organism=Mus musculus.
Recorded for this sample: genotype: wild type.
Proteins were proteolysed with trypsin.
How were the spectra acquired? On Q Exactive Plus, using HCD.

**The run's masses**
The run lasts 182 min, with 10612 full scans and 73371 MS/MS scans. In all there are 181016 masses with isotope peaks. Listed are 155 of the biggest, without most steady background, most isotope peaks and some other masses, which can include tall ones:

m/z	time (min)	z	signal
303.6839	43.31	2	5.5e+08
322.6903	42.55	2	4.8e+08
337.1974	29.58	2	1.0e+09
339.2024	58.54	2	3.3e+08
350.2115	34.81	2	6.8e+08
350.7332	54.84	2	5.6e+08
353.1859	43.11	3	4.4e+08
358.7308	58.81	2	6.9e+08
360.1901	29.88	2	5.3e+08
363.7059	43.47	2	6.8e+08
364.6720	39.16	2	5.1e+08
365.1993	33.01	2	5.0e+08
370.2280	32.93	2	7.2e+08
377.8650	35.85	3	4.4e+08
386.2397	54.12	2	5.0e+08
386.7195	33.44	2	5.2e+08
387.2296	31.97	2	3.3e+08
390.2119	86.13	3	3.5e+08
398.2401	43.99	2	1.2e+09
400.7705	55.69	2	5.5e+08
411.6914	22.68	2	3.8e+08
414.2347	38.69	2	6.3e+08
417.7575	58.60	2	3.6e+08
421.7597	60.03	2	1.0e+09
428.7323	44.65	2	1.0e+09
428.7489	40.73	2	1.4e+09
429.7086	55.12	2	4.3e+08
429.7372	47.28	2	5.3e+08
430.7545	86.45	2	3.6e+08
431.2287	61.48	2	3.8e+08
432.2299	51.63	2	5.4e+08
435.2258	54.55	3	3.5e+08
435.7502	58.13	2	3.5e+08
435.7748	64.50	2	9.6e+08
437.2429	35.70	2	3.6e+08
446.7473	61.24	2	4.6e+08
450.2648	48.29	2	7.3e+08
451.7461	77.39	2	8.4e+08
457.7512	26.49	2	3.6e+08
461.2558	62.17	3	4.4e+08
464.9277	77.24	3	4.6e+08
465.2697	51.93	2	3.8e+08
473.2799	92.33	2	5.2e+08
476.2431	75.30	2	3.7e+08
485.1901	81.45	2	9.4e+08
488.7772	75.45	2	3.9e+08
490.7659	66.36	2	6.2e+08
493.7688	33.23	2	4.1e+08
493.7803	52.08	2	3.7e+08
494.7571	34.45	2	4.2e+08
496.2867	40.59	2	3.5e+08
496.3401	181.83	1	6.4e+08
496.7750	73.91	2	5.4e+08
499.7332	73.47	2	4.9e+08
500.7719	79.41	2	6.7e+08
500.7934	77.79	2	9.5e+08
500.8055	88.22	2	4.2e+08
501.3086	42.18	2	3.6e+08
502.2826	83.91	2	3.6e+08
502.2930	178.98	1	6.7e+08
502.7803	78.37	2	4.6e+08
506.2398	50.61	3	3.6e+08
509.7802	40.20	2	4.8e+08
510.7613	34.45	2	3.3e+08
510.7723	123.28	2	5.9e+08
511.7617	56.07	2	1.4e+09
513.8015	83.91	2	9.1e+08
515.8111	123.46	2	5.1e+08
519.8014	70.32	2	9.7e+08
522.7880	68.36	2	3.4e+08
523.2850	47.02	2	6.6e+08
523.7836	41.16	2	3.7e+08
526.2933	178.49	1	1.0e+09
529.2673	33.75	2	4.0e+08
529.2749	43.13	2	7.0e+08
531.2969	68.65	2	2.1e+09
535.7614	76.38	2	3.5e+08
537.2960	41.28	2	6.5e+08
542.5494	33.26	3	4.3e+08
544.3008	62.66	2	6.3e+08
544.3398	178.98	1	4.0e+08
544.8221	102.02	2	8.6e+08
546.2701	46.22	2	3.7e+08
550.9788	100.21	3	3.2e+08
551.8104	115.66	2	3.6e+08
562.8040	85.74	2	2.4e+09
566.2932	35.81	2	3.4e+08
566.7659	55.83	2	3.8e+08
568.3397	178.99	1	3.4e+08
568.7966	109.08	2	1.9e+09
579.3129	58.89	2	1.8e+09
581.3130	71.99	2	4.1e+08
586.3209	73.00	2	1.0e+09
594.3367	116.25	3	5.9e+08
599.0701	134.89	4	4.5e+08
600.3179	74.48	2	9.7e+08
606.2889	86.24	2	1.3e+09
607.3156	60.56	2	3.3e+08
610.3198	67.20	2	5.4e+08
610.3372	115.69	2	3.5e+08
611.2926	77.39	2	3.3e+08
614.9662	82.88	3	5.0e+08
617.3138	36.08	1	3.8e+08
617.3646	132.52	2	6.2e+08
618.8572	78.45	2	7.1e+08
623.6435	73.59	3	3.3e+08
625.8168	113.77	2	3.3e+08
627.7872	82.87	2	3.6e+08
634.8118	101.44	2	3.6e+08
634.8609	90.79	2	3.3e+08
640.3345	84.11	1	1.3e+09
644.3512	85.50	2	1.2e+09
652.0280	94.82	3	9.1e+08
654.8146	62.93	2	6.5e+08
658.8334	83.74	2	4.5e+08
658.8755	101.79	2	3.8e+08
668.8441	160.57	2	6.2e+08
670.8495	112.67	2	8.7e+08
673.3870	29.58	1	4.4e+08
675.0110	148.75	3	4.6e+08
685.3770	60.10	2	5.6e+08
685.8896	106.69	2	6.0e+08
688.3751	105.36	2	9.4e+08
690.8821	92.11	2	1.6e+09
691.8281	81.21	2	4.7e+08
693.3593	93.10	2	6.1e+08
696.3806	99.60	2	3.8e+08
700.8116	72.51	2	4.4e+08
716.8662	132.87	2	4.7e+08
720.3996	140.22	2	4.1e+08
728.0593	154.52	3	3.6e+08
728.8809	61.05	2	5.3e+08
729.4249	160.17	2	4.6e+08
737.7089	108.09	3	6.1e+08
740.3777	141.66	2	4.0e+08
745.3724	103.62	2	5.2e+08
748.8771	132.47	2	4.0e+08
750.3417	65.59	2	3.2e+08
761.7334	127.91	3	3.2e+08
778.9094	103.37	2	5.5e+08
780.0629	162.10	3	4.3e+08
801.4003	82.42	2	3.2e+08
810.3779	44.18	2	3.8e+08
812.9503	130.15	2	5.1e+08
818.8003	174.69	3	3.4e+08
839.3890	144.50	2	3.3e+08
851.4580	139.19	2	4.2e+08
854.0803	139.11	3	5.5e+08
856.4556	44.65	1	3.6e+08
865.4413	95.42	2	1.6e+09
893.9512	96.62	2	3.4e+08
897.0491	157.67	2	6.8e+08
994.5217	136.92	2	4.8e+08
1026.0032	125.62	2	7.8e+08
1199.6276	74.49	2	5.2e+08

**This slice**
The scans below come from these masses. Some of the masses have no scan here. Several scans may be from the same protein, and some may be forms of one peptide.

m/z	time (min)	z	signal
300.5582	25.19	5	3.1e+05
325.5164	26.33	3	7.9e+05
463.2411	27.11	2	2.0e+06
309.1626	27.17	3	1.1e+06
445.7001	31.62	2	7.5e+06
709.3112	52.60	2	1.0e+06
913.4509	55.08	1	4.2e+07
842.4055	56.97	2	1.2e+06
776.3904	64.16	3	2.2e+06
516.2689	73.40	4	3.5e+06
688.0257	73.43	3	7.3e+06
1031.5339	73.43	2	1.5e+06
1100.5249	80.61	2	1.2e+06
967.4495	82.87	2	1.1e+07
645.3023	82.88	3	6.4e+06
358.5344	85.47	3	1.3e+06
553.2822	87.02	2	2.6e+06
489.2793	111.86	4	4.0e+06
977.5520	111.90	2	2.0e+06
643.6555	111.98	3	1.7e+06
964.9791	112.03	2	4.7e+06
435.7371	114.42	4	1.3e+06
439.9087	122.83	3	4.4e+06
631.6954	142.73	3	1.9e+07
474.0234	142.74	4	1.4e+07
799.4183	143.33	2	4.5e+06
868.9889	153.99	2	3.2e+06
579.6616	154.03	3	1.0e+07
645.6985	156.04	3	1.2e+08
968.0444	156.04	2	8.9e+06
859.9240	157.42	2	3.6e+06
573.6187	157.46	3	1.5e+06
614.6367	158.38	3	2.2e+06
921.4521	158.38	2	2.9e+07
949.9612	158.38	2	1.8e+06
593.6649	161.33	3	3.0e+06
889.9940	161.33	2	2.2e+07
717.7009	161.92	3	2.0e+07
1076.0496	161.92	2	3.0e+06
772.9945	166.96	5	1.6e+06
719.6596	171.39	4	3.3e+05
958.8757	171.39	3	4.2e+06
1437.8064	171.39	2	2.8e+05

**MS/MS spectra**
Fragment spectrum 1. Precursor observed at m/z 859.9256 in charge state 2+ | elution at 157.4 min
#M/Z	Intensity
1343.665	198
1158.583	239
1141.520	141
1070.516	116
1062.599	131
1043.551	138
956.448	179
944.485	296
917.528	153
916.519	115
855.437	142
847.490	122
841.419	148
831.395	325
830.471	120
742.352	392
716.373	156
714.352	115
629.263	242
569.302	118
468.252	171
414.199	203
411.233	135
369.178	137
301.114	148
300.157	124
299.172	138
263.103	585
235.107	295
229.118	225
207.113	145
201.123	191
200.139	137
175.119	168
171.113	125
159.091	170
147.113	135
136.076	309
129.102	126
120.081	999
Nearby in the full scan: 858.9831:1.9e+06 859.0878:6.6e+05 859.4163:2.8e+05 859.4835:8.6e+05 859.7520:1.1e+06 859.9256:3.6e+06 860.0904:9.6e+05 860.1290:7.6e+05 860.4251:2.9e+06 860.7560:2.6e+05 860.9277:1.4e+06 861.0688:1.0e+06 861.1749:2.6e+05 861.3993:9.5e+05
Peak annotations: 120.081 imm F | 171.113 internal-LG | 201.123 internal-DL-CO | 229.118 internal-DL | 235.107 a2 | 263.103 b2 | 299.172 internal-LGQ | 301.114 internal-GQD | 411.233 y4 | 414.199 internal-DLGQ | 468.252 y5 | 569.302 y6 | 716.373 y7 | 831.395 y8 | 944.485 y9 | 1043.551 y10 | 1158.583 y11 | 1343.665 y13
Peptide candidates: {"FDLGQDVIDFTGHALA": 0.99}

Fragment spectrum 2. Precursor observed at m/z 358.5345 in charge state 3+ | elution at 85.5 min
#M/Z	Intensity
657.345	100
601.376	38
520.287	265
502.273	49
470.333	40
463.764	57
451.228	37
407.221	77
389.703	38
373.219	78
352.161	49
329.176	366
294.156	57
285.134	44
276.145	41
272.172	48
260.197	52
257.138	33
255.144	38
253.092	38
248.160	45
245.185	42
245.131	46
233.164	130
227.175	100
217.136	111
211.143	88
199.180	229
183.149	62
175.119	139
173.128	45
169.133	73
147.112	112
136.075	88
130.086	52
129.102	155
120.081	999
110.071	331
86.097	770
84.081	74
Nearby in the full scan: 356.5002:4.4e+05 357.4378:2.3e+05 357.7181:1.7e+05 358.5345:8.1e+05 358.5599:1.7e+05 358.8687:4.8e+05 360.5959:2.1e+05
Peak annotations: 86.097 imm L/I | 110.071 imm H | 120.081 imm F | 175.119 y1 | 233.164 a2 | 255.144 y2-NH3 | 257.138 internal-HF-CO | 272.172 y2 | 285.134 internal-HF | 294.156 internal-GVH | 329.176 y5(2+) | 373.219 y3 | 407.221 y7(2+) | 463.764 y8(2+) | 502.273 y4-H2O | 520.287 y4 | 657.345 y5
Peptide candidates: {"FLGVHFTPR": 0.99}

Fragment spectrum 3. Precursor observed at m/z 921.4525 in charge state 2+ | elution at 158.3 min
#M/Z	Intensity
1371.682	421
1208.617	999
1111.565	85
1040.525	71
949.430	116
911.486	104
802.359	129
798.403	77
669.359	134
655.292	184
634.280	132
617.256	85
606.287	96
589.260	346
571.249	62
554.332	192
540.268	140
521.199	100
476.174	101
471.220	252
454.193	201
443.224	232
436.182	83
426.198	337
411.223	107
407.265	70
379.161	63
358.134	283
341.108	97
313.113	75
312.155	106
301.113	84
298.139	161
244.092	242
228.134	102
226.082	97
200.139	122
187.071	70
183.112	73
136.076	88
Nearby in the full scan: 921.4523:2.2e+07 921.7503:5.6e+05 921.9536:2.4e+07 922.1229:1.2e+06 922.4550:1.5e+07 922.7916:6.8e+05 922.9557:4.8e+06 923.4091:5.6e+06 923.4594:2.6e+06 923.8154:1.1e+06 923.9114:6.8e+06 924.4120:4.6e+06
Peak annotations: 136.076 imm Y | 187.071 internal-GE | 200.139 internal-NI-CO | 226.082 b3-H2O | 228.134 internal-NI | 244.092 b3 | 298.139 internal-PAE | 301.113 internal-GEN | 341.108 b4-NH3 | 358.134 b4 | 407.265 y3 | 411.223 internal-PAEL | 443.224 a5 | 454.193 b5-NH3 | 471.220 b5 | 540.268 internal-PAELE | 554.332 y4 | 606.287 a6 | 617.256 b6-NH3 | 634.280 b6 | 655.292 internal-PAELED | 669.359 y5 | 798.403 y6 | 911.486 y7 | 1040.525 y8 | 1111.565 y9 | 1208.617 y10 | 1371.682 y11
Peptide candidates: {"GGENIYPAELEDFFLK": 0.99}

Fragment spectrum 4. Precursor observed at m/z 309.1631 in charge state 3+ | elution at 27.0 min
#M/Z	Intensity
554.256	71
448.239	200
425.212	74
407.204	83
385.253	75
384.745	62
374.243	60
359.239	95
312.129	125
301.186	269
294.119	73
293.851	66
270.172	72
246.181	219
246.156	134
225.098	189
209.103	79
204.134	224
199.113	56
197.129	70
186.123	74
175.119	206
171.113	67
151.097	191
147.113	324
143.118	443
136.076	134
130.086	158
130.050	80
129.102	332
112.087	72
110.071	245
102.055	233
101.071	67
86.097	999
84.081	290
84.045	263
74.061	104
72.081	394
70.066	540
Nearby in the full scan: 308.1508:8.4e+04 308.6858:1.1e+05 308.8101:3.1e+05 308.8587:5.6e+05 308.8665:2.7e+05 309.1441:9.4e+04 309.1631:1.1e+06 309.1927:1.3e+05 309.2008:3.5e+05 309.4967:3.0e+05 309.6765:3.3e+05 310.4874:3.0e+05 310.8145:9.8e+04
Peak annotations: 70.066 imm P | 74.061 y1(2+) | 84.045 imm E-H2O | 84.081 imm K-NH3 | 86.097 imm L/I | 102.055 imm E | 110.071 imm H | 129.102 y1-H2O | 130.086 y1-NH3 | 147.113 y1 | 151.097 y3(2+) | 186.123 y2-H2O | 204.134 y2 | 225.098 b2 | 294.119 b3-H2O | 301.186 y3 | 312.129 b3 | 407.204 b4-H2O | 425.212 b4 | 554.256 b5
Peptide candidates: {"SHSLEAPGK": 0.99}

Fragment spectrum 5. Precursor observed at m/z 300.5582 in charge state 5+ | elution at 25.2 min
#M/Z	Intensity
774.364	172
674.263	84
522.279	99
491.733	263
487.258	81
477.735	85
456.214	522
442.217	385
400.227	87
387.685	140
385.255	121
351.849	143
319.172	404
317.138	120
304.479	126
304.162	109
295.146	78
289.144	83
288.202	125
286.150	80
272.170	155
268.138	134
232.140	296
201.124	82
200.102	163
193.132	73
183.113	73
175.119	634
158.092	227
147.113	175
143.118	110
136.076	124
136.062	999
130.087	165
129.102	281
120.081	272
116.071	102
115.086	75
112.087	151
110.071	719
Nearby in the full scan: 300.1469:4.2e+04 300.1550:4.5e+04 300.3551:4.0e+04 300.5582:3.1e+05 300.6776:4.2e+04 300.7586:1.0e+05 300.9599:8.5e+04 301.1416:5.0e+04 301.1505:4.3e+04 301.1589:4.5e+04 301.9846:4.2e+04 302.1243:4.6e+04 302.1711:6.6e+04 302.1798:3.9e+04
Peak annotations: 110.071 imm H | 112.087 imm R-NH3 | 120.081 b2-NH3(2+) | 158.092 y1-NH3 | 175.119 y1 | 232.140 y2 | 304.479 b7(3+) | 319.172 y3 | 387.685 b6(2+) | 400.227 y4-H2O | 442.217 b12(3+) | 456.214 b7(2+) | 491.733 b8(2+) | 522.279 b4 | 774.364 b6
Peptide candidates: {"RVEHHDHAVVSGR": 0.99}

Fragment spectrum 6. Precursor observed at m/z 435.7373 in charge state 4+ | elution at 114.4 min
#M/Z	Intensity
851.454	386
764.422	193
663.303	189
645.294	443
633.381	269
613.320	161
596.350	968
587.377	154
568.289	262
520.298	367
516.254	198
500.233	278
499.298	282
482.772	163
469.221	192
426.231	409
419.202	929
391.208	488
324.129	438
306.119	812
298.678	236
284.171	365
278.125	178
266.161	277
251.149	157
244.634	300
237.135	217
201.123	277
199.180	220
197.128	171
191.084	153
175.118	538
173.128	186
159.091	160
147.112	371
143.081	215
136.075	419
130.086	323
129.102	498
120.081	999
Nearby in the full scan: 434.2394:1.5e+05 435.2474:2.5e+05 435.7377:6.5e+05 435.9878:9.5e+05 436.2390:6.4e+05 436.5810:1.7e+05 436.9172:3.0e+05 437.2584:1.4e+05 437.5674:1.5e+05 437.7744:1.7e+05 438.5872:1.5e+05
Peak annotations: 129.102 y1-H2O | 130.086 y1-NH3 | 147.112 y1 | 173.128 internal-LS-CO | 201.123 internal-LS | 237.135 internal-HV | 251.149 internal-HL | 266.161 y2-H2O | 284.171 y2 | 306.119 b3-H2O | 324.129 b3 | 419.202 b4-H2O | 426.231 y7(2+) | 469.221 internal-SMIH | 482.772 y8(2+) | 516.254 b5-H2O | 520.298 y4 | 633.381 y5 | 645.294 b6-H2O | 663.303 b6 | 764.422 y6 | 851.454 y7
Peptide candidates: {"EGHLPEILSMIHVHK": 0.99}

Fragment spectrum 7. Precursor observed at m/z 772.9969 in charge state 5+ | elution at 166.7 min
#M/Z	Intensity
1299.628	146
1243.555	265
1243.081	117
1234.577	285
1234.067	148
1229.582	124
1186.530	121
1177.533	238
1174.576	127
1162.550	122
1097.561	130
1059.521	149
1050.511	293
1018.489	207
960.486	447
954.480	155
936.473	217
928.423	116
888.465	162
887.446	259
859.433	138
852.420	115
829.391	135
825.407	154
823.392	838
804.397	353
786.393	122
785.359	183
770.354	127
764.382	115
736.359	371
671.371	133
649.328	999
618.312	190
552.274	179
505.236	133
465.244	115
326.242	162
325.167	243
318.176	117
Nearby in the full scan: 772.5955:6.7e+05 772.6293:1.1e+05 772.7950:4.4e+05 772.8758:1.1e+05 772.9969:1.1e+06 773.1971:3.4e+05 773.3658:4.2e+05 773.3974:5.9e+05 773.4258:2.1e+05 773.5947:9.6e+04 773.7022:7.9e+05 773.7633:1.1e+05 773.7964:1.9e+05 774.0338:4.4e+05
Peak annotations: 318.176 y3 | 325.167 y6(2+) | 326.242 b3 | 465.244 y4 | 552.274 y5 | 649.328 y6 | 736.359 y7 | 823.392 y8 | 936.473 y9
Peptide candidates: {"LVLPSPLYHC(cam)LGSVGGTMVSMMHGATLLLSSPSFNGK with an M+2 precursor": 0.60}

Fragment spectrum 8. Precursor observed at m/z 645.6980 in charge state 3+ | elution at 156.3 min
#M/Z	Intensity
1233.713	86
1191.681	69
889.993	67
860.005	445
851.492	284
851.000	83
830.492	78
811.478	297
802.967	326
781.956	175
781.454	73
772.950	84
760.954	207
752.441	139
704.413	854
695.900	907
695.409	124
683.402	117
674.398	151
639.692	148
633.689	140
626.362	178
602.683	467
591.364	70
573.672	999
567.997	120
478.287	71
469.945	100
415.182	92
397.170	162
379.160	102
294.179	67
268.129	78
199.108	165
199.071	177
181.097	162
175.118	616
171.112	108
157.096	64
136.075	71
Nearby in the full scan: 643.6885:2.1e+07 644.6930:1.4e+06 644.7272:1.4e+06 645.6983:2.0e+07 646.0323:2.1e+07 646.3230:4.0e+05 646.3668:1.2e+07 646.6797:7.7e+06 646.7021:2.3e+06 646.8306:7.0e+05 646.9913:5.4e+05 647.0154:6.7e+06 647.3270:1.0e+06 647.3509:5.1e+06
Peak annotations: 136.075 imm Y | 171.112 internal-PT-CO | 175.118 y1 | 181.097 internal-PT-H2O | 199.071 b2-H2O | 199.108 internal-PT | 397.170 b4-H2O | 415.182 b4 | 478.287 y3 | 573.672 y14(3+) | 602.683 y15(3+) | 639.692 precursor-H2O(3+) | 695.409 y11-H2O(2+) | 695.900 y11-NH3(2+) | 704.413 y11(2+) | 752.441 y12-NH3(2+) | 760.954 y12(2+) | 802.967 y13-NH3(2+) | 811.478 y13(2+) | 851.000 y14-H2O(2+) | 851.492 y14-NH3(2+) | 860.005 y14(2+)
Peptide candidates: {"(ac)-SSPTIPSRLYSLLFRR": 0.90}

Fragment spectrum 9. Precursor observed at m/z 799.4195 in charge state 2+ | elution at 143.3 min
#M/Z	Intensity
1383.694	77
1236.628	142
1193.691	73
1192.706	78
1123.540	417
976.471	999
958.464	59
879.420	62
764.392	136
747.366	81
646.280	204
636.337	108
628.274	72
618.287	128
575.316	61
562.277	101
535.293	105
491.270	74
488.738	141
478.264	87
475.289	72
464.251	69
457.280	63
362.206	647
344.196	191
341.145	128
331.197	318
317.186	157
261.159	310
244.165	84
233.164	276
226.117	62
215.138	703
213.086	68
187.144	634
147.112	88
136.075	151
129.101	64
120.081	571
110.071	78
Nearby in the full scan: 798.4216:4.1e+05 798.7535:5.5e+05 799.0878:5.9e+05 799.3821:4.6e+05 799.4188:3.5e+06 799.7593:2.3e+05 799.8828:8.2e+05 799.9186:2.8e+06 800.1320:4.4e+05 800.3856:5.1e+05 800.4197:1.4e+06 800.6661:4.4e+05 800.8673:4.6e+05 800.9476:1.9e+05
Peak annotations: 120.081 imm F | 129.101 y1-H2O | 147.112 y1 | 187.144 a2 | 213.086 internal-PN(deam) | 215.138 b2 | 233.164 internal-LF-CO | 261.159 internal-LF | 331.197 y3 | 341.145 internal-PN(deam)Q | 344.196 b3-H2O | 362.206 b3 | 457.280 b4-H2O | 475.289 b4 | 478.264 y4 | 488.738 y9(2+) | 535.293 y5 | 562.277 y10(2+) | 636.337 y6 | 646.280 internal-PN(deam)QTGF | 747.366 y7-NH3 | 764.392 y7 | 879.420 y8 | 958.464 y9-H2O | 976.471 y9 | 1123.540 y10 | 1236.628 y11 | 1383.694 y12
Peptide candidates: {"TLFLFPN(deam)QTGFPSK": 0.98}

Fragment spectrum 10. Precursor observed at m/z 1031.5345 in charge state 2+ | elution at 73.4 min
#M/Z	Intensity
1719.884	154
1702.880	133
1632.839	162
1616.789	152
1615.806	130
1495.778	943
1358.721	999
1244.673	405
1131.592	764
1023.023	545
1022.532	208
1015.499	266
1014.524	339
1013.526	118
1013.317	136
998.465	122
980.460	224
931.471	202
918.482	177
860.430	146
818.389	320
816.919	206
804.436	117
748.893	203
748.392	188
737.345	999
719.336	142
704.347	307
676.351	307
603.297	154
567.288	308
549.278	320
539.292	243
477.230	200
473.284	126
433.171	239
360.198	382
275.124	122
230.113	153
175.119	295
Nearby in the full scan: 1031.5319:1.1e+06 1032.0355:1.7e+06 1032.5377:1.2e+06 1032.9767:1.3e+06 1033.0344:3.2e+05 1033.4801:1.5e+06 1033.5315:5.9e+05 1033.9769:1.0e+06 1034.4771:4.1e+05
Peak annotations: 175.119 y1 | 230.113 b3 | 275.124 internal-HH | 360.198 y3 | 473.284 y4 | 539.292 a6 | 549.278 b6-H2O | 567.288 b6 | 676.351 a7 | 704.347 b7 | 748.392 y13(2+) | 748.893 y13(2+) isotope | 804.436 y7 | 816.919 y14(2+) | 818.389 b8 | 860.430 y15(2+) | 918.482 y8 | 931.471 b9 | 1015.499 y9-NH3 | 1022.532 precursor-H2O(2+) | 1023.023 precursor-NH3(2+) | 1131.592 y10 | 1244.673 y11 | 1358.721 y12 | 1495.778 y13 | 1615.806 y14-NH3 | 1632.839 y14 | 1702.880 b16
Peptide candidates: {"GATLSHHNIVNNSMLIGQR": 0.99}

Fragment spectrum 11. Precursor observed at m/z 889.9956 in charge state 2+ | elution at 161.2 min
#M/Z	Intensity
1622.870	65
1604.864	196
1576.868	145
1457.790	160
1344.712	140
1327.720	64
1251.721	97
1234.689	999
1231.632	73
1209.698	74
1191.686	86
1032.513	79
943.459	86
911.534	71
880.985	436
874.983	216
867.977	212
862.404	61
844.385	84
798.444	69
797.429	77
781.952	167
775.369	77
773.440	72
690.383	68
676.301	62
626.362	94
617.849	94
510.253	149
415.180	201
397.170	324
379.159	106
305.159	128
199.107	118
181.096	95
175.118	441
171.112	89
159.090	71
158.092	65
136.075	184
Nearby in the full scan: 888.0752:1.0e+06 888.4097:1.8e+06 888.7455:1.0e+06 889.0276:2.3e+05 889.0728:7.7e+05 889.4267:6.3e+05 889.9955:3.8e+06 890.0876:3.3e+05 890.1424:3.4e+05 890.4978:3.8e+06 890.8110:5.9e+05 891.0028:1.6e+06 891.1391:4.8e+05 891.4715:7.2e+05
Against scan 8, this peptide measures about 156.10 Da lighter. The peaks in common include scan 8's b4 and y1. Moved by the same mass, divided by the ion's charge: that scan's y11(2+) to 626.362 (y10(2+) here), y14(2+) to 781.952 (y13(2+) here).
Peak annotations: 136.075 imm Y | 158.092 y1-NH3 | 171.112 internal-PT-CO | 175.118 y1 | 181.096 internal-PT-H2O | 199.107 internal-PT | 305.159 y2-NH3 | 397.170 b4-H2O | 415.180 b4 | 510.253 b5-H2O | 617.849 y10-NH3(2+) | 626.362 y10(2+) | 773.440 y13-NH3(2+) | 781.952 y13(2+) | 798.444 y6 | 880.985 precursor-H2O(2+) | 911.534 y7 | 1231.632 b11 | 1234.689 y10-NH3 | 1251.721 y10 | 1344.712 b12 | 1457.790 b13 | 1576.868 a14 | 1604.864 b14
Peptide candidates: {"(ac)-SSPTIPSRLYSLLFR": 0.99}

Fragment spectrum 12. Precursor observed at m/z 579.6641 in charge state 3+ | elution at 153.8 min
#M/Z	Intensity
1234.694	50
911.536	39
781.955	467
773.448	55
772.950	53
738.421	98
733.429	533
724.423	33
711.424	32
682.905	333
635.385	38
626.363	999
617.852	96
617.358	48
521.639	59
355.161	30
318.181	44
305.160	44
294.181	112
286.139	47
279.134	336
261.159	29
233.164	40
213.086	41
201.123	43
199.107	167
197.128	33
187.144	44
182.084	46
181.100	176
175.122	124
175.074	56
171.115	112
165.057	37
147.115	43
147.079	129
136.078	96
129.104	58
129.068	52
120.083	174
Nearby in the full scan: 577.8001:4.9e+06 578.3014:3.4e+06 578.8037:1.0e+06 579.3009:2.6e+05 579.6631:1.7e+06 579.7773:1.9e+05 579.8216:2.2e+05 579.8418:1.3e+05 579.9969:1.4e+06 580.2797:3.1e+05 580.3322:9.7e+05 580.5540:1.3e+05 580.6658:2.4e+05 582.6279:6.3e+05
Against scan 11, this peptide measures about 42.01 Da lighter. Shared peaks include scan 11's y1, y7, y10(2+) and y13(2+).
Peak annotations: 120.083 imm F | 136.078 imm Y | 147.079 a2 | 175.074 b2 | 175.122 y1 | 199.107 internal-PT | 201.123 internal-SL | 233.164 internal-LF-CO | 261.159 internal-LF | 286.139 internal-SPT | 305.160 y2-NH3 | 355.161 b4-H2O | 521.639 y13(3+) | 617.358 y10-H2O(2+) | 617.852 y10-NH3(2+) | 626.363 y10(2+) | 635.385 y5 | 682.905 y11(2+) | 724.423 y12-H2O(2+) | 733.429 y12(2+) | 772.950 y13-H2O(2+) | 773.448 y13-NH3(2+) | 781.955 y13(2+) | 911.536 y7 | 1234.694 y10-NH3
Peptide candidates: {"SSPTIPSRLYSLLFR": 0.99}

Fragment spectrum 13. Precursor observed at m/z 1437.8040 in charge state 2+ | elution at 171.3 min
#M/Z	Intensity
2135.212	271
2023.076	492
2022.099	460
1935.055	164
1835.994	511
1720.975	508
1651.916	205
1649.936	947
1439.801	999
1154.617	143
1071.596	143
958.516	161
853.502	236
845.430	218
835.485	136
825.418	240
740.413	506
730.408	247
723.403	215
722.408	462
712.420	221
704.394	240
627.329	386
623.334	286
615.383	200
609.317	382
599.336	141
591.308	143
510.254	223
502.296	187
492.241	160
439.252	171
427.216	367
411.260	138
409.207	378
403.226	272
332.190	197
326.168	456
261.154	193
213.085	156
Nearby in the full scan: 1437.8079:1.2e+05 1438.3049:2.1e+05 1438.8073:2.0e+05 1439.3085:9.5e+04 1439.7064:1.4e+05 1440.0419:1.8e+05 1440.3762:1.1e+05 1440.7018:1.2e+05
Peak annotations: 213.085 internal-PD | 261.154 y3 | 326.168 b3 | 332.190 y4 | 403.226 y5 | 411.260 a4 | 427.216 internal-PDLT | 439.252 b4 | 502.296 y6 | 615.383 y7 | 623.334 b6-H2O | 627.329 internal-PDLTTV | 712.420 a7 | 722.408 b7-H2O | 730.408 y8 | 740.413 b7 | 835.485 b8-H2O | 845.430 y9 | 853.502 b8 | 958.516 y10 | 1071.596 y11 | 1154.617 b11 | 1439.801 y15 | 1649.936 y17 | 1720.975 y18 | 1835.994 y19 | 1935.055 y20 | 2022.099 y21
Peptide candidates: {"LPDLTTVISVDAPLPGTLLLDDIVAAGGK": 0.99}

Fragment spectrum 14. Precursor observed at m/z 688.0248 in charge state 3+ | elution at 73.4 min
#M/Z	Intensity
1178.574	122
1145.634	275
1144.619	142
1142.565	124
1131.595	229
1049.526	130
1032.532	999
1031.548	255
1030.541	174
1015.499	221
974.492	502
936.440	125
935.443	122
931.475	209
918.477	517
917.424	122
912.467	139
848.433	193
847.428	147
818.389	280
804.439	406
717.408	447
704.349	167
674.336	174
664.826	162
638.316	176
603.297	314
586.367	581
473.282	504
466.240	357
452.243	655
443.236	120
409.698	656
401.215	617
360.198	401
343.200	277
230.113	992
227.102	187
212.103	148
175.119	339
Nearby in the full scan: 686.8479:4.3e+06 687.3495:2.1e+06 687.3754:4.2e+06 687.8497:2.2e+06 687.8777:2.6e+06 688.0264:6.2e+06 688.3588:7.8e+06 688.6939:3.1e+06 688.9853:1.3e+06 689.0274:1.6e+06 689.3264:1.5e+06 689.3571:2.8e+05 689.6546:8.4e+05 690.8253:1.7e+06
The same neutral mass as scan 10, in a different charge state and at about the same time. Shared peaks include scan 10's b8, b9, y1, y3, y4, y7, y8 and y10.
Peak annotations: 175.119 y1 | 212.103 b3-H2O | 230.113 b3 | 343.200 b4 | 360.198 y3 | 409.698 b8(2+) | 466.240 b9(2+) | 473.282 y4 | 586.367 y5 | 664.826 b13-NH3(2+) | 704.349 b7 | 717.408 y6 | 804.439 y7 | 818.389 b8 | 918.477 y8 | 931.475 b9 | 1015.499 y9-NH3 | 1030.541 b10 | 1032.532 y9 | 1131.595 y10
Peptide candidates: {"GATLSHHNIVNNSMLIGQR": 0.99}

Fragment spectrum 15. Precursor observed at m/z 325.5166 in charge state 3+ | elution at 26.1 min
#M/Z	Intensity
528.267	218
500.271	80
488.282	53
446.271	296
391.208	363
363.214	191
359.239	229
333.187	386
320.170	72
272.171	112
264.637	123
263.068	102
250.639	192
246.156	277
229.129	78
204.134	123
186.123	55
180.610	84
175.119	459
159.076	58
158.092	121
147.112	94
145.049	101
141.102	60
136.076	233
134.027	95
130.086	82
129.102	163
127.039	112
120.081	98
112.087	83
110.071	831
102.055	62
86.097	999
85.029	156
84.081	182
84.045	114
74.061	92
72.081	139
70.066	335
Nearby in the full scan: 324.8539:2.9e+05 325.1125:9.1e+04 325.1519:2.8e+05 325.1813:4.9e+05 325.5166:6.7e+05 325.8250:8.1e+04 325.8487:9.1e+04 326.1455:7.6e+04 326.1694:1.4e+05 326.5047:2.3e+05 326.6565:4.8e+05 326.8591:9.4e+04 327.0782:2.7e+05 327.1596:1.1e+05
Peak annotations: 86.097 imm L/I | 110.071 imm H | 112.087 imm R-NH3 | 136.076 imm Y | 158.092 y1-NH3 | 159.076 internal-SA | 175.119 y1 | 229.129 y2-NH3 | 246.156 y2 | 264.637 b4(2+) | 320.170 b2 | 333.187 y3 | 363.214 a3 | 391.208 b3 | 446.271 y4 | 500.271 a4 | 528.267 b4
Peptide candidates: {"RYAHLSAR with an M+1 precursor": 0.90}

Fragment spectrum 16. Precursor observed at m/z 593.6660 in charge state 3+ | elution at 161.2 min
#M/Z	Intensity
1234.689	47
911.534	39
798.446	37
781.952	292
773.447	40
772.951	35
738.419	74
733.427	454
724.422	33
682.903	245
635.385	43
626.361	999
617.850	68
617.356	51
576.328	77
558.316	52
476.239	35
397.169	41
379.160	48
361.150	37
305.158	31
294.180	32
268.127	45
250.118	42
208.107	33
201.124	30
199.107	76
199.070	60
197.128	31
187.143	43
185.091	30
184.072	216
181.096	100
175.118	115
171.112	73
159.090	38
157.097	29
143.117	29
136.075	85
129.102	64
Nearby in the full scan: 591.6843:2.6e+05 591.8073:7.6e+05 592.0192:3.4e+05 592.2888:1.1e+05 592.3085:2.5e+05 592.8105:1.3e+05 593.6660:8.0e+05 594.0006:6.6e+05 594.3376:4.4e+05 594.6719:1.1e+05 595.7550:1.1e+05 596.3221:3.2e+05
The same neutral mass as scan 11, in a different charge state and at about the same time. Recurring here: scan 11's y1, y6, y7, y10(2+) and y13(2+).
Peak annotations: 136.075 imm Y | 157.097 internal-SP-CO | 171.112 internal-PT-CO | 175.118 y1 | 181.096 internal-PT-H2O | 185.091 internal-SP | 199.070 b2-H2O | 199.107 internal-PT | 201.124 internal-SL | 305.158 y2-NH3 | 397.169 b4-H2O | 617.356 y10-H2O(2+) | 617.850 y10-NH3(2+) | 626.361 y10(2+) | 635.385 y5 | 682.903 y11(2+) | 724.422 y12-H2O(2+) | 733.427 y12(2+) | 772.951 y13-H2O(2+) | 773.447 y13-NH3(2+) | 781.952 y13(2+) | 798.446 y6 | 911.534 y7 | 1234.689 y10-NH3
Peptide candidates: {"(ac)-SSPTIPSRLYSLLFR": 0.99}

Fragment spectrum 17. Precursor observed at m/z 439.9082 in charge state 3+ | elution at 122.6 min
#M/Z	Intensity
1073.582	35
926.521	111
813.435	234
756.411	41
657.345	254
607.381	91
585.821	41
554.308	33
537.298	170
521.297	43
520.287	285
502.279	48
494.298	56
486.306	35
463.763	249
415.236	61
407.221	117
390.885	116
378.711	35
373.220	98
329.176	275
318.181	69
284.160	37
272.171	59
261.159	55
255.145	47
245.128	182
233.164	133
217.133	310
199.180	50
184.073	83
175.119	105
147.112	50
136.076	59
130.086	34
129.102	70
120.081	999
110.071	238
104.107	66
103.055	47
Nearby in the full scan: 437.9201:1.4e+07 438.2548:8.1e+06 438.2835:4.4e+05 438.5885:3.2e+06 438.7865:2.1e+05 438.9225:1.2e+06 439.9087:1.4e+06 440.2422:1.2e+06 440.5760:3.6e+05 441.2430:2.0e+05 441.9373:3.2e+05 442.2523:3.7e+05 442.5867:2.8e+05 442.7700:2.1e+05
Against scan 2, the neutral mass is about 244.12 Da heavier. Shared peaks include that scan's y1, y2, y3, y4, y5, y5(2+), y7(2+) and y8(2+).
Peak annotations: 110.071 imm H | 120.081 imm F | 175.119 y1 | 217.133 a2 | 233.164 internal-FL-CO | 245.128 b2 | 255.145 y2-NH3 | 261.159 internal-FL | 272.171 y2 | 318.181 internal-FLG | 329.176 y5(2+) | 373.220 y3 | 378.711 y6(2+) | 390.885 y10(3+) | 407.221 y7(2+) | 415.236 internal-PFLG | 463.763 y8(2+) | 502.279 y4-H2O | 520.287 y4 | 537.298 y9(2+) | 585.821 y10(2+) | 657.345 y5 | 756.411 y6 | 813.435 y7 | 926.521 y8 | 1073.582 y9
Peptide candidates: {"FPFLGVHFTPR": 0.99}

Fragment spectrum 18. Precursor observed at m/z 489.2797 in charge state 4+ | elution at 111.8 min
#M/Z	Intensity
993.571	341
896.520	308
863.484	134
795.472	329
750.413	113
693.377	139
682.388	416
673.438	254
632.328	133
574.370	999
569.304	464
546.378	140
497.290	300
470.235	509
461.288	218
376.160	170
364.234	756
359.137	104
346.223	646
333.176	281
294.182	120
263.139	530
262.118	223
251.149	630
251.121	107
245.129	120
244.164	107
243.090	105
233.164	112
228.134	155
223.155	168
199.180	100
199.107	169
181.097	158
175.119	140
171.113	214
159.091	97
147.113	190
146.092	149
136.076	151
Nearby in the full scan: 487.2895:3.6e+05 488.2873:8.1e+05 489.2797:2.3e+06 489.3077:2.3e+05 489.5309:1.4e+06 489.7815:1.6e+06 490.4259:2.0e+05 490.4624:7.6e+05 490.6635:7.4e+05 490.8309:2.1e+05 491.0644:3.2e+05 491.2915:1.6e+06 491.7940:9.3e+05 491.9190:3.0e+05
Peak annotations: 147.113 y1 | 171.113 internal-PT-CO | 181.097 internal-PT-H2O | 199.107 internal-PT | 223.155 a2 | 228.134 y6(3+) | 251.149 b2 | 333.176 y3 | 346.223 b3-H2O | 359.137 internal-C(cam)PT | 364.234 b3 | 461.288 b4 | 470.235 y4 | 497.290 y9(2+) | 546.378 a5 | 569.304 y5 | 574.370 b5 | 632.328 y11-H2O(2+) | 673.438 b6 | 682.388 y6 | 795.472 y7 | 896.520 y8 | 993.571 y9
Peptide candidates: {"HLLPLVQC(cam)PTLIVHGEK": 0.99}

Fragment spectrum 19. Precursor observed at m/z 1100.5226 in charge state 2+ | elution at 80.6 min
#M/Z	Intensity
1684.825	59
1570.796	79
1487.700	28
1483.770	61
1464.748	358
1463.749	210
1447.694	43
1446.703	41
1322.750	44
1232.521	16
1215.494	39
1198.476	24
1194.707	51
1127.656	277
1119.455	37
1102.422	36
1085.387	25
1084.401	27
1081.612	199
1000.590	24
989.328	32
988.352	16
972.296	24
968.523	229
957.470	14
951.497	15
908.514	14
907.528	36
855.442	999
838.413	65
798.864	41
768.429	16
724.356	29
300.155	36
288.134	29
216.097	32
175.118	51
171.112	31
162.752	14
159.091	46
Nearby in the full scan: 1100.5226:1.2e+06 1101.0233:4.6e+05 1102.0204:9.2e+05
Peak annotations: 175.118 y1 | 216.097 b2 | 838.413 y7-NH3 | 855.442 y7 | 951.497 y8-NH3 | 968.523 y8 | 988.352 b9-H2O | 989.328 b9-NH3 | 1081.612 y9 | 1102.422 b10-NH3 | 1194.707 y10 | 1215.494 b11-NH3 | 1232.521 b11 | 1483.770 y12 | 1570.796 y13 | 1684.825 y14
Peptide candidates: {"NTNDANSC(cam)Q(deam)IIIPQNQVNR": 0.95}

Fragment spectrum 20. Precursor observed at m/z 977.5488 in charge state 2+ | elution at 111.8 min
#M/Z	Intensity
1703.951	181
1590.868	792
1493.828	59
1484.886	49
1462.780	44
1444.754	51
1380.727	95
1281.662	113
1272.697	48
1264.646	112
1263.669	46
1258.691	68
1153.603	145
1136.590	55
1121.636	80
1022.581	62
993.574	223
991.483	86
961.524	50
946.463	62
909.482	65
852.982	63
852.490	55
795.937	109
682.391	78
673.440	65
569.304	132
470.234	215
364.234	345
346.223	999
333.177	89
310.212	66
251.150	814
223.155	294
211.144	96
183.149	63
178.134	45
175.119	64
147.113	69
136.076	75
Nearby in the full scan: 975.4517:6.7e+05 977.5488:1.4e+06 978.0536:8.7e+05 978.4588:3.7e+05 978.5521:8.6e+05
Same neutral mass as scan 18, in a different charge state and at about the same time. The peaks in common include that scan's b3, b6, y1, y3, y4, y5, y6 and y9.
Peak annotations: 147.113 y1 | 183.149 internal-LP-CO | 211.144 internal-LP | 223.155 a2 | 251.150 b2 | 310.212 internal-PLV | 333.177 y3 | 346.223 b3-H2O | 364.234 b3 | 470.234 y4 | 569.304 y5 | 673.440 b6 | 682.391 y6 | 795.937 y14(2+) | 961.524 b8 | 993.574 y9 | 1153.603 y10 | 1264.646 y11-NH3 | 1281.662 y11 | 1380.727 y12 | 1590.868 y14 | 1703.951 y15
Peptide candidates: {"HLLPLVQC(cam)PTLIVHGEK": 0.99}

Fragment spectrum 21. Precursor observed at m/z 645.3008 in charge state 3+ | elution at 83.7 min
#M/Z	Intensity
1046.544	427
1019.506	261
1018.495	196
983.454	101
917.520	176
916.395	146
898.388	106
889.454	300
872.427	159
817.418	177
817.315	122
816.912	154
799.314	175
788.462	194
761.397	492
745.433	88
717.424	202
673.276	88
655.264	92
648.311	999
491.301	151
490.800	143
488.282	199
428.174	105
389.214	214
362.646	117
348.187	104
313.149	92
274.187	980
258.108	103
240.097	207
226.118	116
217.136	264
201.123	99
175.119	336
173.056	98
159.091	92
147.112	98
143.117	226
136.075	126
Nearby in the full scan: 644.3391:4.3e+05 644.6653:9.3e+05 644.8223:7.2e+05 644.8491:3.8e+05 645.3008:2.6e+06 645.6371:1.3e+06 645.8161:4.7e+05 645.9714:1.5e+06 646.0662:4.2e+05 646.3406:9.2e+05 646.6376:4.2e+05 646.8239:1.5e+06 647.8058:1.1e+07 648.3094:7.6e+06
Peak annotations: 173.056 internal-N(deam)G | 175.119 y1 | 226.118 internal-PQ | 240.097 internal-EQ-H2O | 258.108 internal-EQ | 274.187 y2 | 313.149 b3 | 389.214 y3 | 428.174 internal-PQSN(deam) | 488.282 y4 | 648.311 y5 | 655.264 b7-H2O | 673.276 b7 | 761.397 y6 | 799.314 b9-H2O | 872.427 y7-NH3 | 889.454 y7 | 898.388 b10-H2O | 916.395 b10 | 1018.495 y8
Peptide candidates: {"SPQSN(deam)GTSGVEQIC(cam)VDVR": 0.90}

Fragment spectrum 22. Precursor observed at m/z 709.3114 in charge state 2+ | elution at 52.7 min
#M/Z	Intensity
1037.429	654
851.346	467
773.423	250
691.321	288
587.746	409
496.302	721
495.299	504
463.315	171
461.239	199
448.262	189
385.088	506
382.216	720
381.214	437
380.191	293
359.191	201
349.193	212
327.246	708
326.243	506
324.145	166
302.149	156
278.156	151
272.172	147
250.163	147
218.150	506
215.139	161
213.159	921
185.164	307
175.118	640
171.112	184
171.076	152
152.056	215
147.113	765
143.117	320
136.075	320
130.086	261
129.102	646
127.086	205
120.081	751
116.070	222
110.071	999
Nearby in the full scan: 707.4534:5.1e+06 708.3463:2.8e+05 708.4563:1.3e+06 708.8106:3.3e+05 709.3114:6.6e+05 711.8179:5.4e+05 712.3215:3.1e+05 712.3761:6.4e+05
Peak annotations: 110.071 imm H | 175.118 y1 | 215.139 a2 | 380.191 b3 | 587.746 y8(2+) | 691.321 y5 | 851.346 y6 | 1037.429 y7
Peptide candidates: {"LEHWC(cam)QQMER with an M+1 precursor": 0.99}

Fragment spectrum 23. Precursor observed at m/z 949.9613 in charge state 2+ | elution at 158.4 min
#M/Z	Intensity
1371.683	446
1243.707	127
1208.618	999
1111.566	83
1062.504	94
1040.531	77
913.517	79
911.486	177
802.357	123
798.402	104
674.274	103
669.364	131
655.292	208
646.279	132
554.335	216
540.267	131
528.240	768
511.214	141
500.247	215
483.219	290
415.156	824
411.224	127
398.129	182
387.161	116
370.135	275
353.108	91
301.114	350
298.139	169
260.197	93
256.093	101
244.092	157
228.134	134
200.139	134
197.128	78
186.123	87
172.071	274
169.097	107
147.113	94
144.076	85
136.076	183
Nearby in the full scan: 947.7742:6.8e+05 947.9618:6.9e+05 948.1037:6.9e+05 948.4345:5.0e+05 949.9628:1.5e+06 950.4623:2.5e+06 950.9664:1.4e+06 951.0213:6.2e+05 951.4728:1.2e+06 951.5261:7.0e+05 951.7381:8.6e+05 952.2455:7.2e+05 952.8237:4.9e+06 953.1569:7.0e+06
Against scan 3, this peptide measures about 57.02 Da heavier. The peaks in common include that scan's y4, y5, y6, y7, y8, y9, y10 and y11. Moved by the same mass: scan 3's b3 to 301.114, b4 to 415.156, b5 to 528.240.
Peak annotations: 136.076 imm Y | 144.076 a2 | 147.113 y1 | 169.097 internal-PA | 172.071 b2 | 200.139 internal-NI-CO | 228.134 internal-NI | 244.092 internal-EN | 260.197 y2 | 298.139 internal-PAE | 301.114 b3 | 387.161 a4 | 398.129 b4-NH3 | 411.224 internal-PAEL | 415.156 b4 | 500.247 a5 | 511.214 b5-NH3 | 528.240 b5 | 540.267 internal-PAELE | 554.335 y4 | 655.292 internal-PAELED | 669.364 y5 | 674.274 b6-NH3 | 798.402 y6 | 911.486 y7 | 1040.531 y8 | 1111.566 y9 | 1208.618 y10 | 1371.683 y11
Peptide candidates: {"(cam)-GGENIYPAELEDFFLK": 0.65}

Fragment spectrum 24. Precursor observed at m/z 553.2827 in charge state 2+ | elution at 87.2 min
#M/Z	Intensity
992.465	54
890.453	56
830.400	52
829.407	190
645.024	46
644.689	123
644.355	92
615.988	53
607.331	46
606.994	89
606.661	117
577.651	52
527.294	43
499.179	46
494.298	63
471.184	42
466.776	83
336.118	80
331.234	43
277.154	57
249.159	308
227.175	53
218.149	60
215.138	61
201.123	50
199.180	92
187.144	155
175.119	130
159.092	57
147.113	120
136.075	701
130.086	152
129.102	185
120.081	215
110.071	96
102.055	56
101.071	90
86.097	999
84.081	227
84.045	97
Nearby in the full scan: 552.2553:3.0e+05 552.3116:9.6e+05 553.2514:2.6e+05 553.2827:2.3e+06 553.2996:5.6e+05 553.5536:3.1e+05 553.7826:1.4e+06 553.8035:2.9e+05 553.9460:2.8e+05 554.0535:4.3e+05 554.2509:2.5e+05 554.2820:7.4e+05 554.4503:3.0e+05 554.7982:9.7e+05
Peak annotations: 84.081 imm K-NH3 | 86.097 imm L/I | 129.102 y1-H2O | 130.086 y1-NH3 | 136.075 imm Y | 147.113 y1 | 201.123 y2-NH3 | 218.149 y2 | 249.159 a2 | 277.154 b2 | 331.234 y3 | 336.118 internal-GYD | 494.298 y4 | 499.179 internal-YGYD | 829.407 y7 | 992.465 y8
Peptide candidates: {"LYGYDYLAK": 0.99}

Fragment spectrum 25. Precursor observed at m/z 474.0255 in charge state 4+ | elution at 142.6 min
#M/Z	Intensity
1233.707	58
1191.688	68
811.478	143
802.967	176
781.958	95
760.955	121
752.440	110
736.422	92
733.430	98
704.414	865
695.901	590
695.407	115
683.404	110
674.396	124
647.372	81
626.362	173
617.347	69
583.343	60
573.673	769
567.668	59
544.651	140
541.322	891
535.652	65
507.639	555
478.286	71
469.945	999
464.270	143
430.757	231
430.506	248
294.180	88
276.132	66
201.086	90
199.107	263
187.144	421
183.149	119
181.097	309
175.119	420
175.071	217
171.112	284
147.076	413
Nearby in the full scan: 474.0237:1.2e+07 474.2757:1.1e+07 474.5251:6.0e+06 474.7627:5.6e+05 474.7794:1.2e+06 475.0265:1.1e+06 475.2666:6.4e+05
Against scan 8, this peptide measures about 42.00 Da lighter. The peaks in common include scan 8's y1, y3, y11(2+), y12(2+), y13(2+) and y14(3+).
Peak annotations: 147.076 a2 | 171.112 internal-PT-CO | 175.071 b2 | 175.119 y1 | 181.097 internal-PT-H2O | 199.107 internal-PT | 430.506 y14(4+) | 430.757 y14(4+) isotope | 469.945 y11(3+) | 478.286 y3 | 507.639 y12(3+) | 541.322 y13(3+) | 573.673 y14(3+) | 647.372 y10-NH3(2+) | 695.407 y11-H2O(2+) | 695.901 y11-NH3(2+) | 704.414 y11(2+) | 752.440 y12-NH3(2+) | 760.955 y12(2+) | 802.967 y13-NH3(2+) | 811.478 y13(2+)
Peptide candidates: {"SSPTIPSRLYSLLFRR": 0.90}

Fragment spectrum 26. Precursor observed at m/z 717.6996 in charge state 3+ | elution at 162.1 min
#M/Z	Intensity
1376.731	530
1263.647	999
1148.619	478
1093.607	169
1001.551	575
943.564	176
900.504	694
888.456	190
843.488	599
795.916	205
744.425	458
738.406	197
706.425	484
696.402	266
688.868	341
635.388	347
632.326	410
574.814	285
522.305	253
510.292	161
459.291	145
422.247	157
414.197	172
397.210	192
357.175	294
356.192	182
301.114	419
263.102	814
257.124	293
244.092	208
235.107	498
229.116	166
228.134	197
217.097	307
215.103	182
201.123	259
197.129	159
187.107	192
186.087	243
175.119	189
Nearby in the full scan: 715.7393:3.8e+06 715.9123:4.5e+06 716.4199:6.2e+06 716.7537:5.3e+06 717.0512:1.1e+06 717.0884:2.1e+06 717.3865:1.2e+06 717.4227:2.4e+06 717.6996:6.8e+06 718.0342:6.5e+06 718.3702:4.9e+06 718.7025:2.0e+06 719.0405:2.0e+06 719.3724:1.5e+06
Relative to scan 1, this peptide measures about 432.24 Da heavier. Shared peaks include scan 1's b2. Shifted by that mass: scan 1's y4 to 843.488 (y7 here), y5 to 900.504 (y8 here), y6 to 1001.551 (y9 here), y7 to 1148.619 (y10 here), y8 to 1263.647 (y11 here).
Peak annotations: 175.119 y1 | 186.087 internal-GQ | 187.107 internal-DV-CO | 201.123 internal-DL-CO | 215.103 internal-DV | 229.116 internal-DL | 235.107 a2 | 244.092 internal-QD | 263.102 b2 | 301.114 internal-GQD | 414.197 internal-DLGQ | 422.247 y7(2+) | 522.305 y4 | 574.814 y10(2+) | 632.326 y11(2+) | 635.388 y5 | 688.868 y12(2+) | 706.425 y6 | 738.406 y13(2+) | 795.916 y14(2+) | 843.488 y7 | 900.504 y8 | 1001.551 y9 | 1148.619 y10 | 1263.647 y11 | 1376.731 y12
Peptide candidates: {"FDLGQDVIDFTGHALALYR": 0.99}
Looks chimeric with: AGQVVQIPVAEIVVGDIAQIK (3+, m/z 716.42): 257.124 b3 | 356.192 b4 | 459.291 y4 | 696.402 b7 | 744.425 y7

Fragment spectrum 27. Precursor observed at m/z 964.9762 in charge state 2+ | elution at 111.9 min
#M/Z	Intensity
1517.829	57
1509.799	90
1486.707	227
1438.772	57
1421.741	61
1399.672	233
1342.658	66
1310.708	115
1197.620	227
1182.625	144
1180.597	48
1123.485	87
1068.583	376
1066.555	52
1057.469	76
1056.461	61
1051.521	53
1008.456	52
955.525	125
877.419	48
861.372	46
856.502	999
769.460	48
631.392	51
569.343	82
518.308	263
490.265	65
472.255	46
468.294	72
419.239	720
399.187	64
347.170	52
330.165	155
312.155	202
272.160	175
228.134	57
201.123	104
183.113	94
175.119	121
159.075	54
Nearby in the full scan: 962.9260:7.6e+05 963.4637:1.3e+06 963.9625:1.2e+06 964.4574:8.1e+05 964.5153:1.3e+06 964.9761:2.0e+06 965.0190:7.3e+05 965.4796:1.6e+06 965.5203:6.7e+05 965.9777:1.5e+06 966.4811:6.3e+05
Peak annotations: 175.119 y1 | 183.113 b2-H2O | 201.123 b2 | 312.155 b3-H2O | 330.165 b3 | 419.239 y3 | 518.308 y4 | 631.392 y5 | 856.502 y7 | 861.372 b8 | 1068.583 y9 | 1182.625 y10 | 1342.658 y11 | 1399.672 y12 | 1486.707 y13
Peptide candidates: {"ISELSGC(cam)NPDPQIVPFR": 0.99}

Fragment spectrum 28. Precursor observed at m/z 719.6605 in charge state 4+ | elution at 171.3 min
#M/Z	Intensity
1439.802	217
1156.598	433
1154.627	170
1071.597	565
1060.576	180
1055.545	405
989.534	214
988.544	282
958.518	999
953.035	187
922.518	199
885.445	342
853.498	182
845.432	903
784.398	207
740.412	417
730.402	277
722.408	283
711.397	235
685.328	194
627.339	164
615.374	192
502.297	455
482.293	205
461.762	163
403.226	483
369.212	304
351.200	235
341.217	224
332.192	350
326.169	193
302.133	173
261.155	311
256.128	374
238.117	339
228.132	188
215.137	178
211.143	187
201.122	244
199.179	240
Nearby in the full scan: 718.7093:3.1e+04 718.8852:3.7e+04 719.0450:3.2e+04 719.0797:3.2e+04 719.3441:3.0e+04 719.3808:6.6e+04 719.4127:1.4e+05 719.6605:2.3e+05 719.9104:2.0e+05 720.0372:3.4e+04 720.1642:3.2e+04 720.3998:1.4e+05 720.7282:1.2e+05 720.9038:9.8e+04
Peak annotations: 201.122 internal-TV | 211.143 b2 | 215.137 internal-LT | 238.117 internal-PGT-H2O | 256.128 internal-PGT | 261.155 y3 | 302.133 internal-SVD | 326.169 b3 | 332.192 y4 | 369.212 internal-LPGT | 403.226 y5 | 482.293 internal-PGTLL | 502.297 y6 | 615.374 y7 | 711.397 y15-H2O(2+) | 722.408 b7-H2O | 730.402 y8 | 740.412 b7 | 845.432 y9 | 853.498 b8 | 922.518 b9-H2O | 958.518 y10 | 1071.597 y11 | 1154.627 b11 | 1439.802 y15
Peptide candidates: {"LPDLTTVISVDAPLPGTLLLDDIVAAGGK with an M+1 precursor": 0.99}

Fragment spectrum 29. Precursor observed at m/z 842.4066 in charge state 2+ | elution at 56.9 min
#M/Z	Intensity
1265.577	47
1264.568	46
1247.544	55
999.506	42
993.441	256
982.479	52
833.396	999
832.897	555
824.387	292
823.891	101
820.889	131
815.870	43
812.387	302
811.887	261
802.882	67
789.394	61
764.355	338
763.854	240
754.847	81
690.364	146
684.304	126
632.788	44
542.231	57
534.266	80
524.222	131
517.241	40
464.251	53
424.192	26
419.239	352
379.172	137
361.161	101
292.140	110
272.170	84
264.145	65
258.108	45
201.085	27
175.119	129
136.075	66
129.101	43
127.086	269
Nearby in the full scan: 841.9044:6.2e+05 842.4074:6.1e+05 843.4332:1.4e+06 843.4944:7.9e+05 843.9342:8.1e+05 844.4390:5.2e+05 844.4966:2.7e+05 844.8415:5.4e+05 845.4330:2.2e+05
Peak annotations: 136.075 imm Y | 175.119 y1 | 272.170 y2 | 419.239 y3 | 517.241 y4-NH3 | 534.266 y4 | 632.788 b11(2+) | 684.304 b6 | 690.364 y5 | 754.847 b13(2+) | 832.897 precursor-H2O(2+) | 833.396 precursor-NH3(2+) | 982.479 y8-NH3 | 993.441 b9 | 999.506 y8 | 1247.544 b11-NH3 | 1264.568 b11 | 1265.577 b11 isotope
Peptide candidates: {"GYGYSRPPDRDFPR with an M+1 precursor": 0.90}

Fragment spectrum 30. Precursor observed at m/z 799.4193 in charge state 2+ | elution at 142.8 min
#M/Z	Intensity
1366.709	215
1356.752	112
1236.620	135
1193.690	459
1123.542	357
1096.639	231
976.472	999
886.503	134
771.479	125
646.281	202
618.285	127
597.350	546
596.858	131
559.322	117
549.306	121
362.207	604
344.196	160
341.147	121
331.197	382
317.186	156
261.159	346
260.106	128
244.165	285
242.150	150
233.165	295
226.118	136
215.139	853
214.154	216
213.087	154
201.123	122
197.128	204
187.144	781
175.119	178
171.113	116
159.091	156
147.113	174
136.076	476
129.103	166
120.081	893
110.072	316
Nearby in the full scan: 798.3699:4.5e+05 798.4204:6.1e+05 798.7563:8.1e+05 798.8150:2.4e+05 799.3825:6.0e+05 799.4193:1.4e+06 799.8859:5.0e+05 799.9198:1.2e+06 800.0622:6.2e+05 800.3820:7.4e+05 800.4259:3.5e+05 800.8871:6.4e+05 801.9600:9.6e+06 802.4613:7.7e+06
The same precursor as scan 9. Recurring here: scan 9's b2, b3, y1, y3, y9, y10 and y11.
Peak annotations: 120.081 imm F | 129.103 y1-H2O | 147.113 y1 | 187.144 a2 | 197.128 b2-H2O | 213.087 internal-PN(deam) | 215.139 b2 | 233.165 internal-LF-CO | 261.159 internal-LF | 331.197 y3 | 341.147 internal-PN(deam)Q | 344.196 b3-H2O | 362.207 b3 | 646.281 internal-PN(deam)QTGF | 976.472 y9 | 1123.542 y10 | 1236.620 y11
Peptide candidates: {"TLFLFPN(deam)QTGFPSK": 0.55, "TLFLFPNQ(deam)TGFPSK": 0.30}

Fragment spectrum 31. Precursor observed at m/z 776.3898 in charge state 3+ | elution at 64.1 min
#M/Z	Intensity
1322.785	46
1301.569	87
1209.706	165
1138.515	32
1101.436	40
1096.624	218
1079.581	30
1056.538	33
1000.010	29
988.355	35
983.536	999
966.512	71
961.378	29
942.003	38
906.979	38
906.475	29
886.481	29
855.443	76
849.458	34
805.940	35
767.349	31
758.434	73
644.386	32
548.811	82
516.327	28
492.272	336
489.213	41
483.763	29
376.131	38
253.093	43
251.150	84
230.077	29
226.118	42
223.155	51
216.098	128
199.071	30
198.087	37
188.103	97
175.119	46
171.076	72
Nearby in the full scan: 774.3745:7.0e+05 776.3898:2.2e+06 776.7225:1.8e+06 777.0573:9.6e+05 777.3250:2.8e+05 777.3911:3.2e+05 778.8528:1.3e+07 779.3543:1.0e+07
Peak annotations: 188.103 a2 | 198.087 b2-H2O | 199.071 b2-NH3 | 216.098 b2 | 226.118 internal-PQ | 230.077 internal-ND | 376.131 internal-SC(cam)Q | 483.763 y8-NH3(2+) | 489.213 internal-SC(cam)QI | 492.272 y8(2+) | 516.327 y4 | 548.811 y9(2+) | 644.386 y5 | 758.434 y6 | 805.940 y13(2+) | 849.458 y14(2+) | 886.481 y7 | 906.475 y15(2+) | 906.979 y15(2+) isotope | 942.003 y16(2+) | 966.512 y8-NH3 | 983.536 y8 | 988.355 b9-NH3 | 1056.538 y18(2+) | 1079.581 y9-NH3 | 1096.624 y9 | 1101.436 b10-NH3 | 1209.706 y10 | 1322.785 y11
Peptide candidates: {"NTNDANSC(cam)QIIIPQNQVNRK": 0.99}

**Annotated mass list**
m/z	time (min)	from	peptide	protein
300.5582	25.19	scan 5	RVEHHDHAVVSGR	Aifm1
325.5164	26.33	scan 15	RYAHLSAR with an M+1 precursor	-
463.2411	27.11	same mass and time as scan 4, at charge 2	SHSLEAPGK	Dlgap3
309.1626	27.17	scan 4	SHSLEAPGK	Dlgap3
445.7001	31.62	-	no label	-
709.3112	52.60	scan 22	LEHWC(cam)QQMER with an M+1 precursor	Dlgap3
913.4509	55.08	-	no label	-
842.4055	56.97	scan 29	GYGYSRPPDRDFPR with an M+1 precursor	Bphl
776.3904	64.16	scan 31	NTNDANSC(cam)QIIIPQNQVNRK	Gdi1 (or a close relative)
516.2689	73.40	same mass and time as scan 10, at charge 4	GATLSHHNIVNNSMLIGQR	Acsf2
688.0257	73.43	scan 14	GATLSHHNIVNNSMLIGQR	Acsf2
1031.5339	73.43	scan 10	GATLSHHNIVNNSMLIGQR	Acsf2
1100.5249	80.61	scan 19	NTNDANSC(cam)Q(deam)IIIPQNQVNR	Gdi1 (or a close relative)
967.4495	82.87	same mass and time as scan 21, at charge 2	SPQSN(deam)GTSGVEQIC(cam)VDVR	Gpm6b
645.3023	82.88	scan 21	SPQSN(deam)GTSGVEQIC(cam)VDVR	Gpm6b
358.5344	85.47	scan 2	FLGVHFTPR	L2hgdh
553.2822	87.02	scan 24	LYGYDYLAK	Bphl
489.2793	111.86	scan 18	HLLPLVQC(cam)PTLIVHGEK	Bphl
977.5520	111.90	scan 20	HLLPLVQC(cam)PTLIVHGEK	Bphl
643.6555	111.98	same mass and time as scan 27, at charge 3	ISELSGC(cam)NPDPQIVPFR	L2hgdh
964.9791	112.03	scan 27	ISELSGC(cam)NPDPQIVPFR	L2hgdh
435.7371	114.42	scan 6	EGHLPEILSMIHVHK	Slc7a11
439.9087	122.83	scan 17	FPFLGVHFTPR	L2hgdh
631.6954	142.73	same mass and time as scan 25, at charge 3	SSPTIPSRLYSLLFRR	Uqcr10
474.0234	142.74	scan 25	SSPTIPSRLYSLLFRR	Uqcr10
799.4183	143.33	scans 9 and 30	TLFLFPN(deam)QTGFPSK	Bcan
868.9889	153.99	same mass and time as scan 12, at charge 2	SSPTIPSRLYSLLFR	Uqcr10
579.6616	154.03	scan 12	SSPTIPSRLYSLLFR	Uqcr10
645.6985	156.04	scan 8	(ac)-SSPTIPSRLYSLLFRR	Uqcr10
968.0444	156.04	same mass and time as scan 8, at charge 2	(ac)-SSPTIPSRLYSLLFRR	Uqcr10
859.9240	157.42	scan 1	FDLGQDVIDFTGHALA	Gdi1
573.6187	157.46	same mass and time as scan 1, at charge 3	FDLGQDVIDFTGHALA	Gdi1
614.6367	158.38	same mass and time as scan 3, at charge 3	GGENIYPAELEDFFLK	Acsf2
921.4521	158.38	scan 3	GGENIYPAELEDFFLK	Acsf2
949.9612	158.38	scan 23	(cam)-GGENIYPAELEDFFLK (uncertain)	Acsf2, if the peptide is right
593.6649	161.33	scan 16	(ac)-SSPTIPSRLYSLLFR	Uqcr10
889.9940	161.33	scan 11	(ac)-SSPTIPSRLYSLLFR	Uqcr10
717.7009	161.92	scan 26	FDLGQDVIDFTGHALALYR	Gdi1
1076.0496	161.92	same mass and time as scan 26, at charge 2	FDLGQDVIDFTGHALALYR	Gdi1
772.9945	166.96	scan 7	LVLPSPLYHC(cam)LGSVGGTMVSMMHGATLLLSSPSFNGK with an M+2 precursor (uncertain)	Acsf2, if the peptide is right
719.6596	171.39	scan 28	LPDLTTVISVDAPLPGTLLLDDIVAAGGK with an M+1 precursor	Acsf2
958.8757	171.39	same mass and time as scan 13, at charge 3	LPDLTTVISVDAPLPGTLLLDDIVAAGGK	Acsf2
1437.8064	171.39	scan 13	LPDLTTVISVDAPLPGTLLLDDIVAAGGK	Acsf2

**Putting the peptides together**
- Scans 1, 19, 26 and 31: 4 peptides of Rab GDP dissociation inhibitor alpha (Gdi1, P50396). These scans cover residues 175-193 and 310-329 of its 447 residues. 2 of the peptides could also come from a close relative.
- Scans 2, 17 and 27: 3 peptides of L-2-hydroxyglutarate dehydrogenase, mitochondrial (L2hgdh, Q91YP0). These scans cover residues 267-283 and 309-319 of its 464 residues.
- Scans 3, 10, 13, 14 and 28: 3 peptides of Medium-chain acyl-CoA ligase ACSF2, mitochondrial (Acsf2, Q8VCW8). These scans cover residues 210-238, 272-290 and 516-531 of its 615 residues. Scans 7 and 23 may belong here too.
- Scans 4 and 22: 2 peptides of Disks large-associated protein 3 (Dlgap3, Q6PFD5). These scans cover residues 183-191 and 807-816 of its 977 residues.
- Scans 8, 11, 12, 16 and 25: 2 peptides of Cytochrome b-c1 complex subunit 9 (Uqcr10, Q8R1I1). These scans cover residues 2-17 of its 64 residues.
- Scans 18, 20, 24 and 29: 3 peptides of Serine hydrolase BPHL (Bphl, Q8R164). These scans cover residues 98-111, 196-204 and 227-243 of its 291 residues.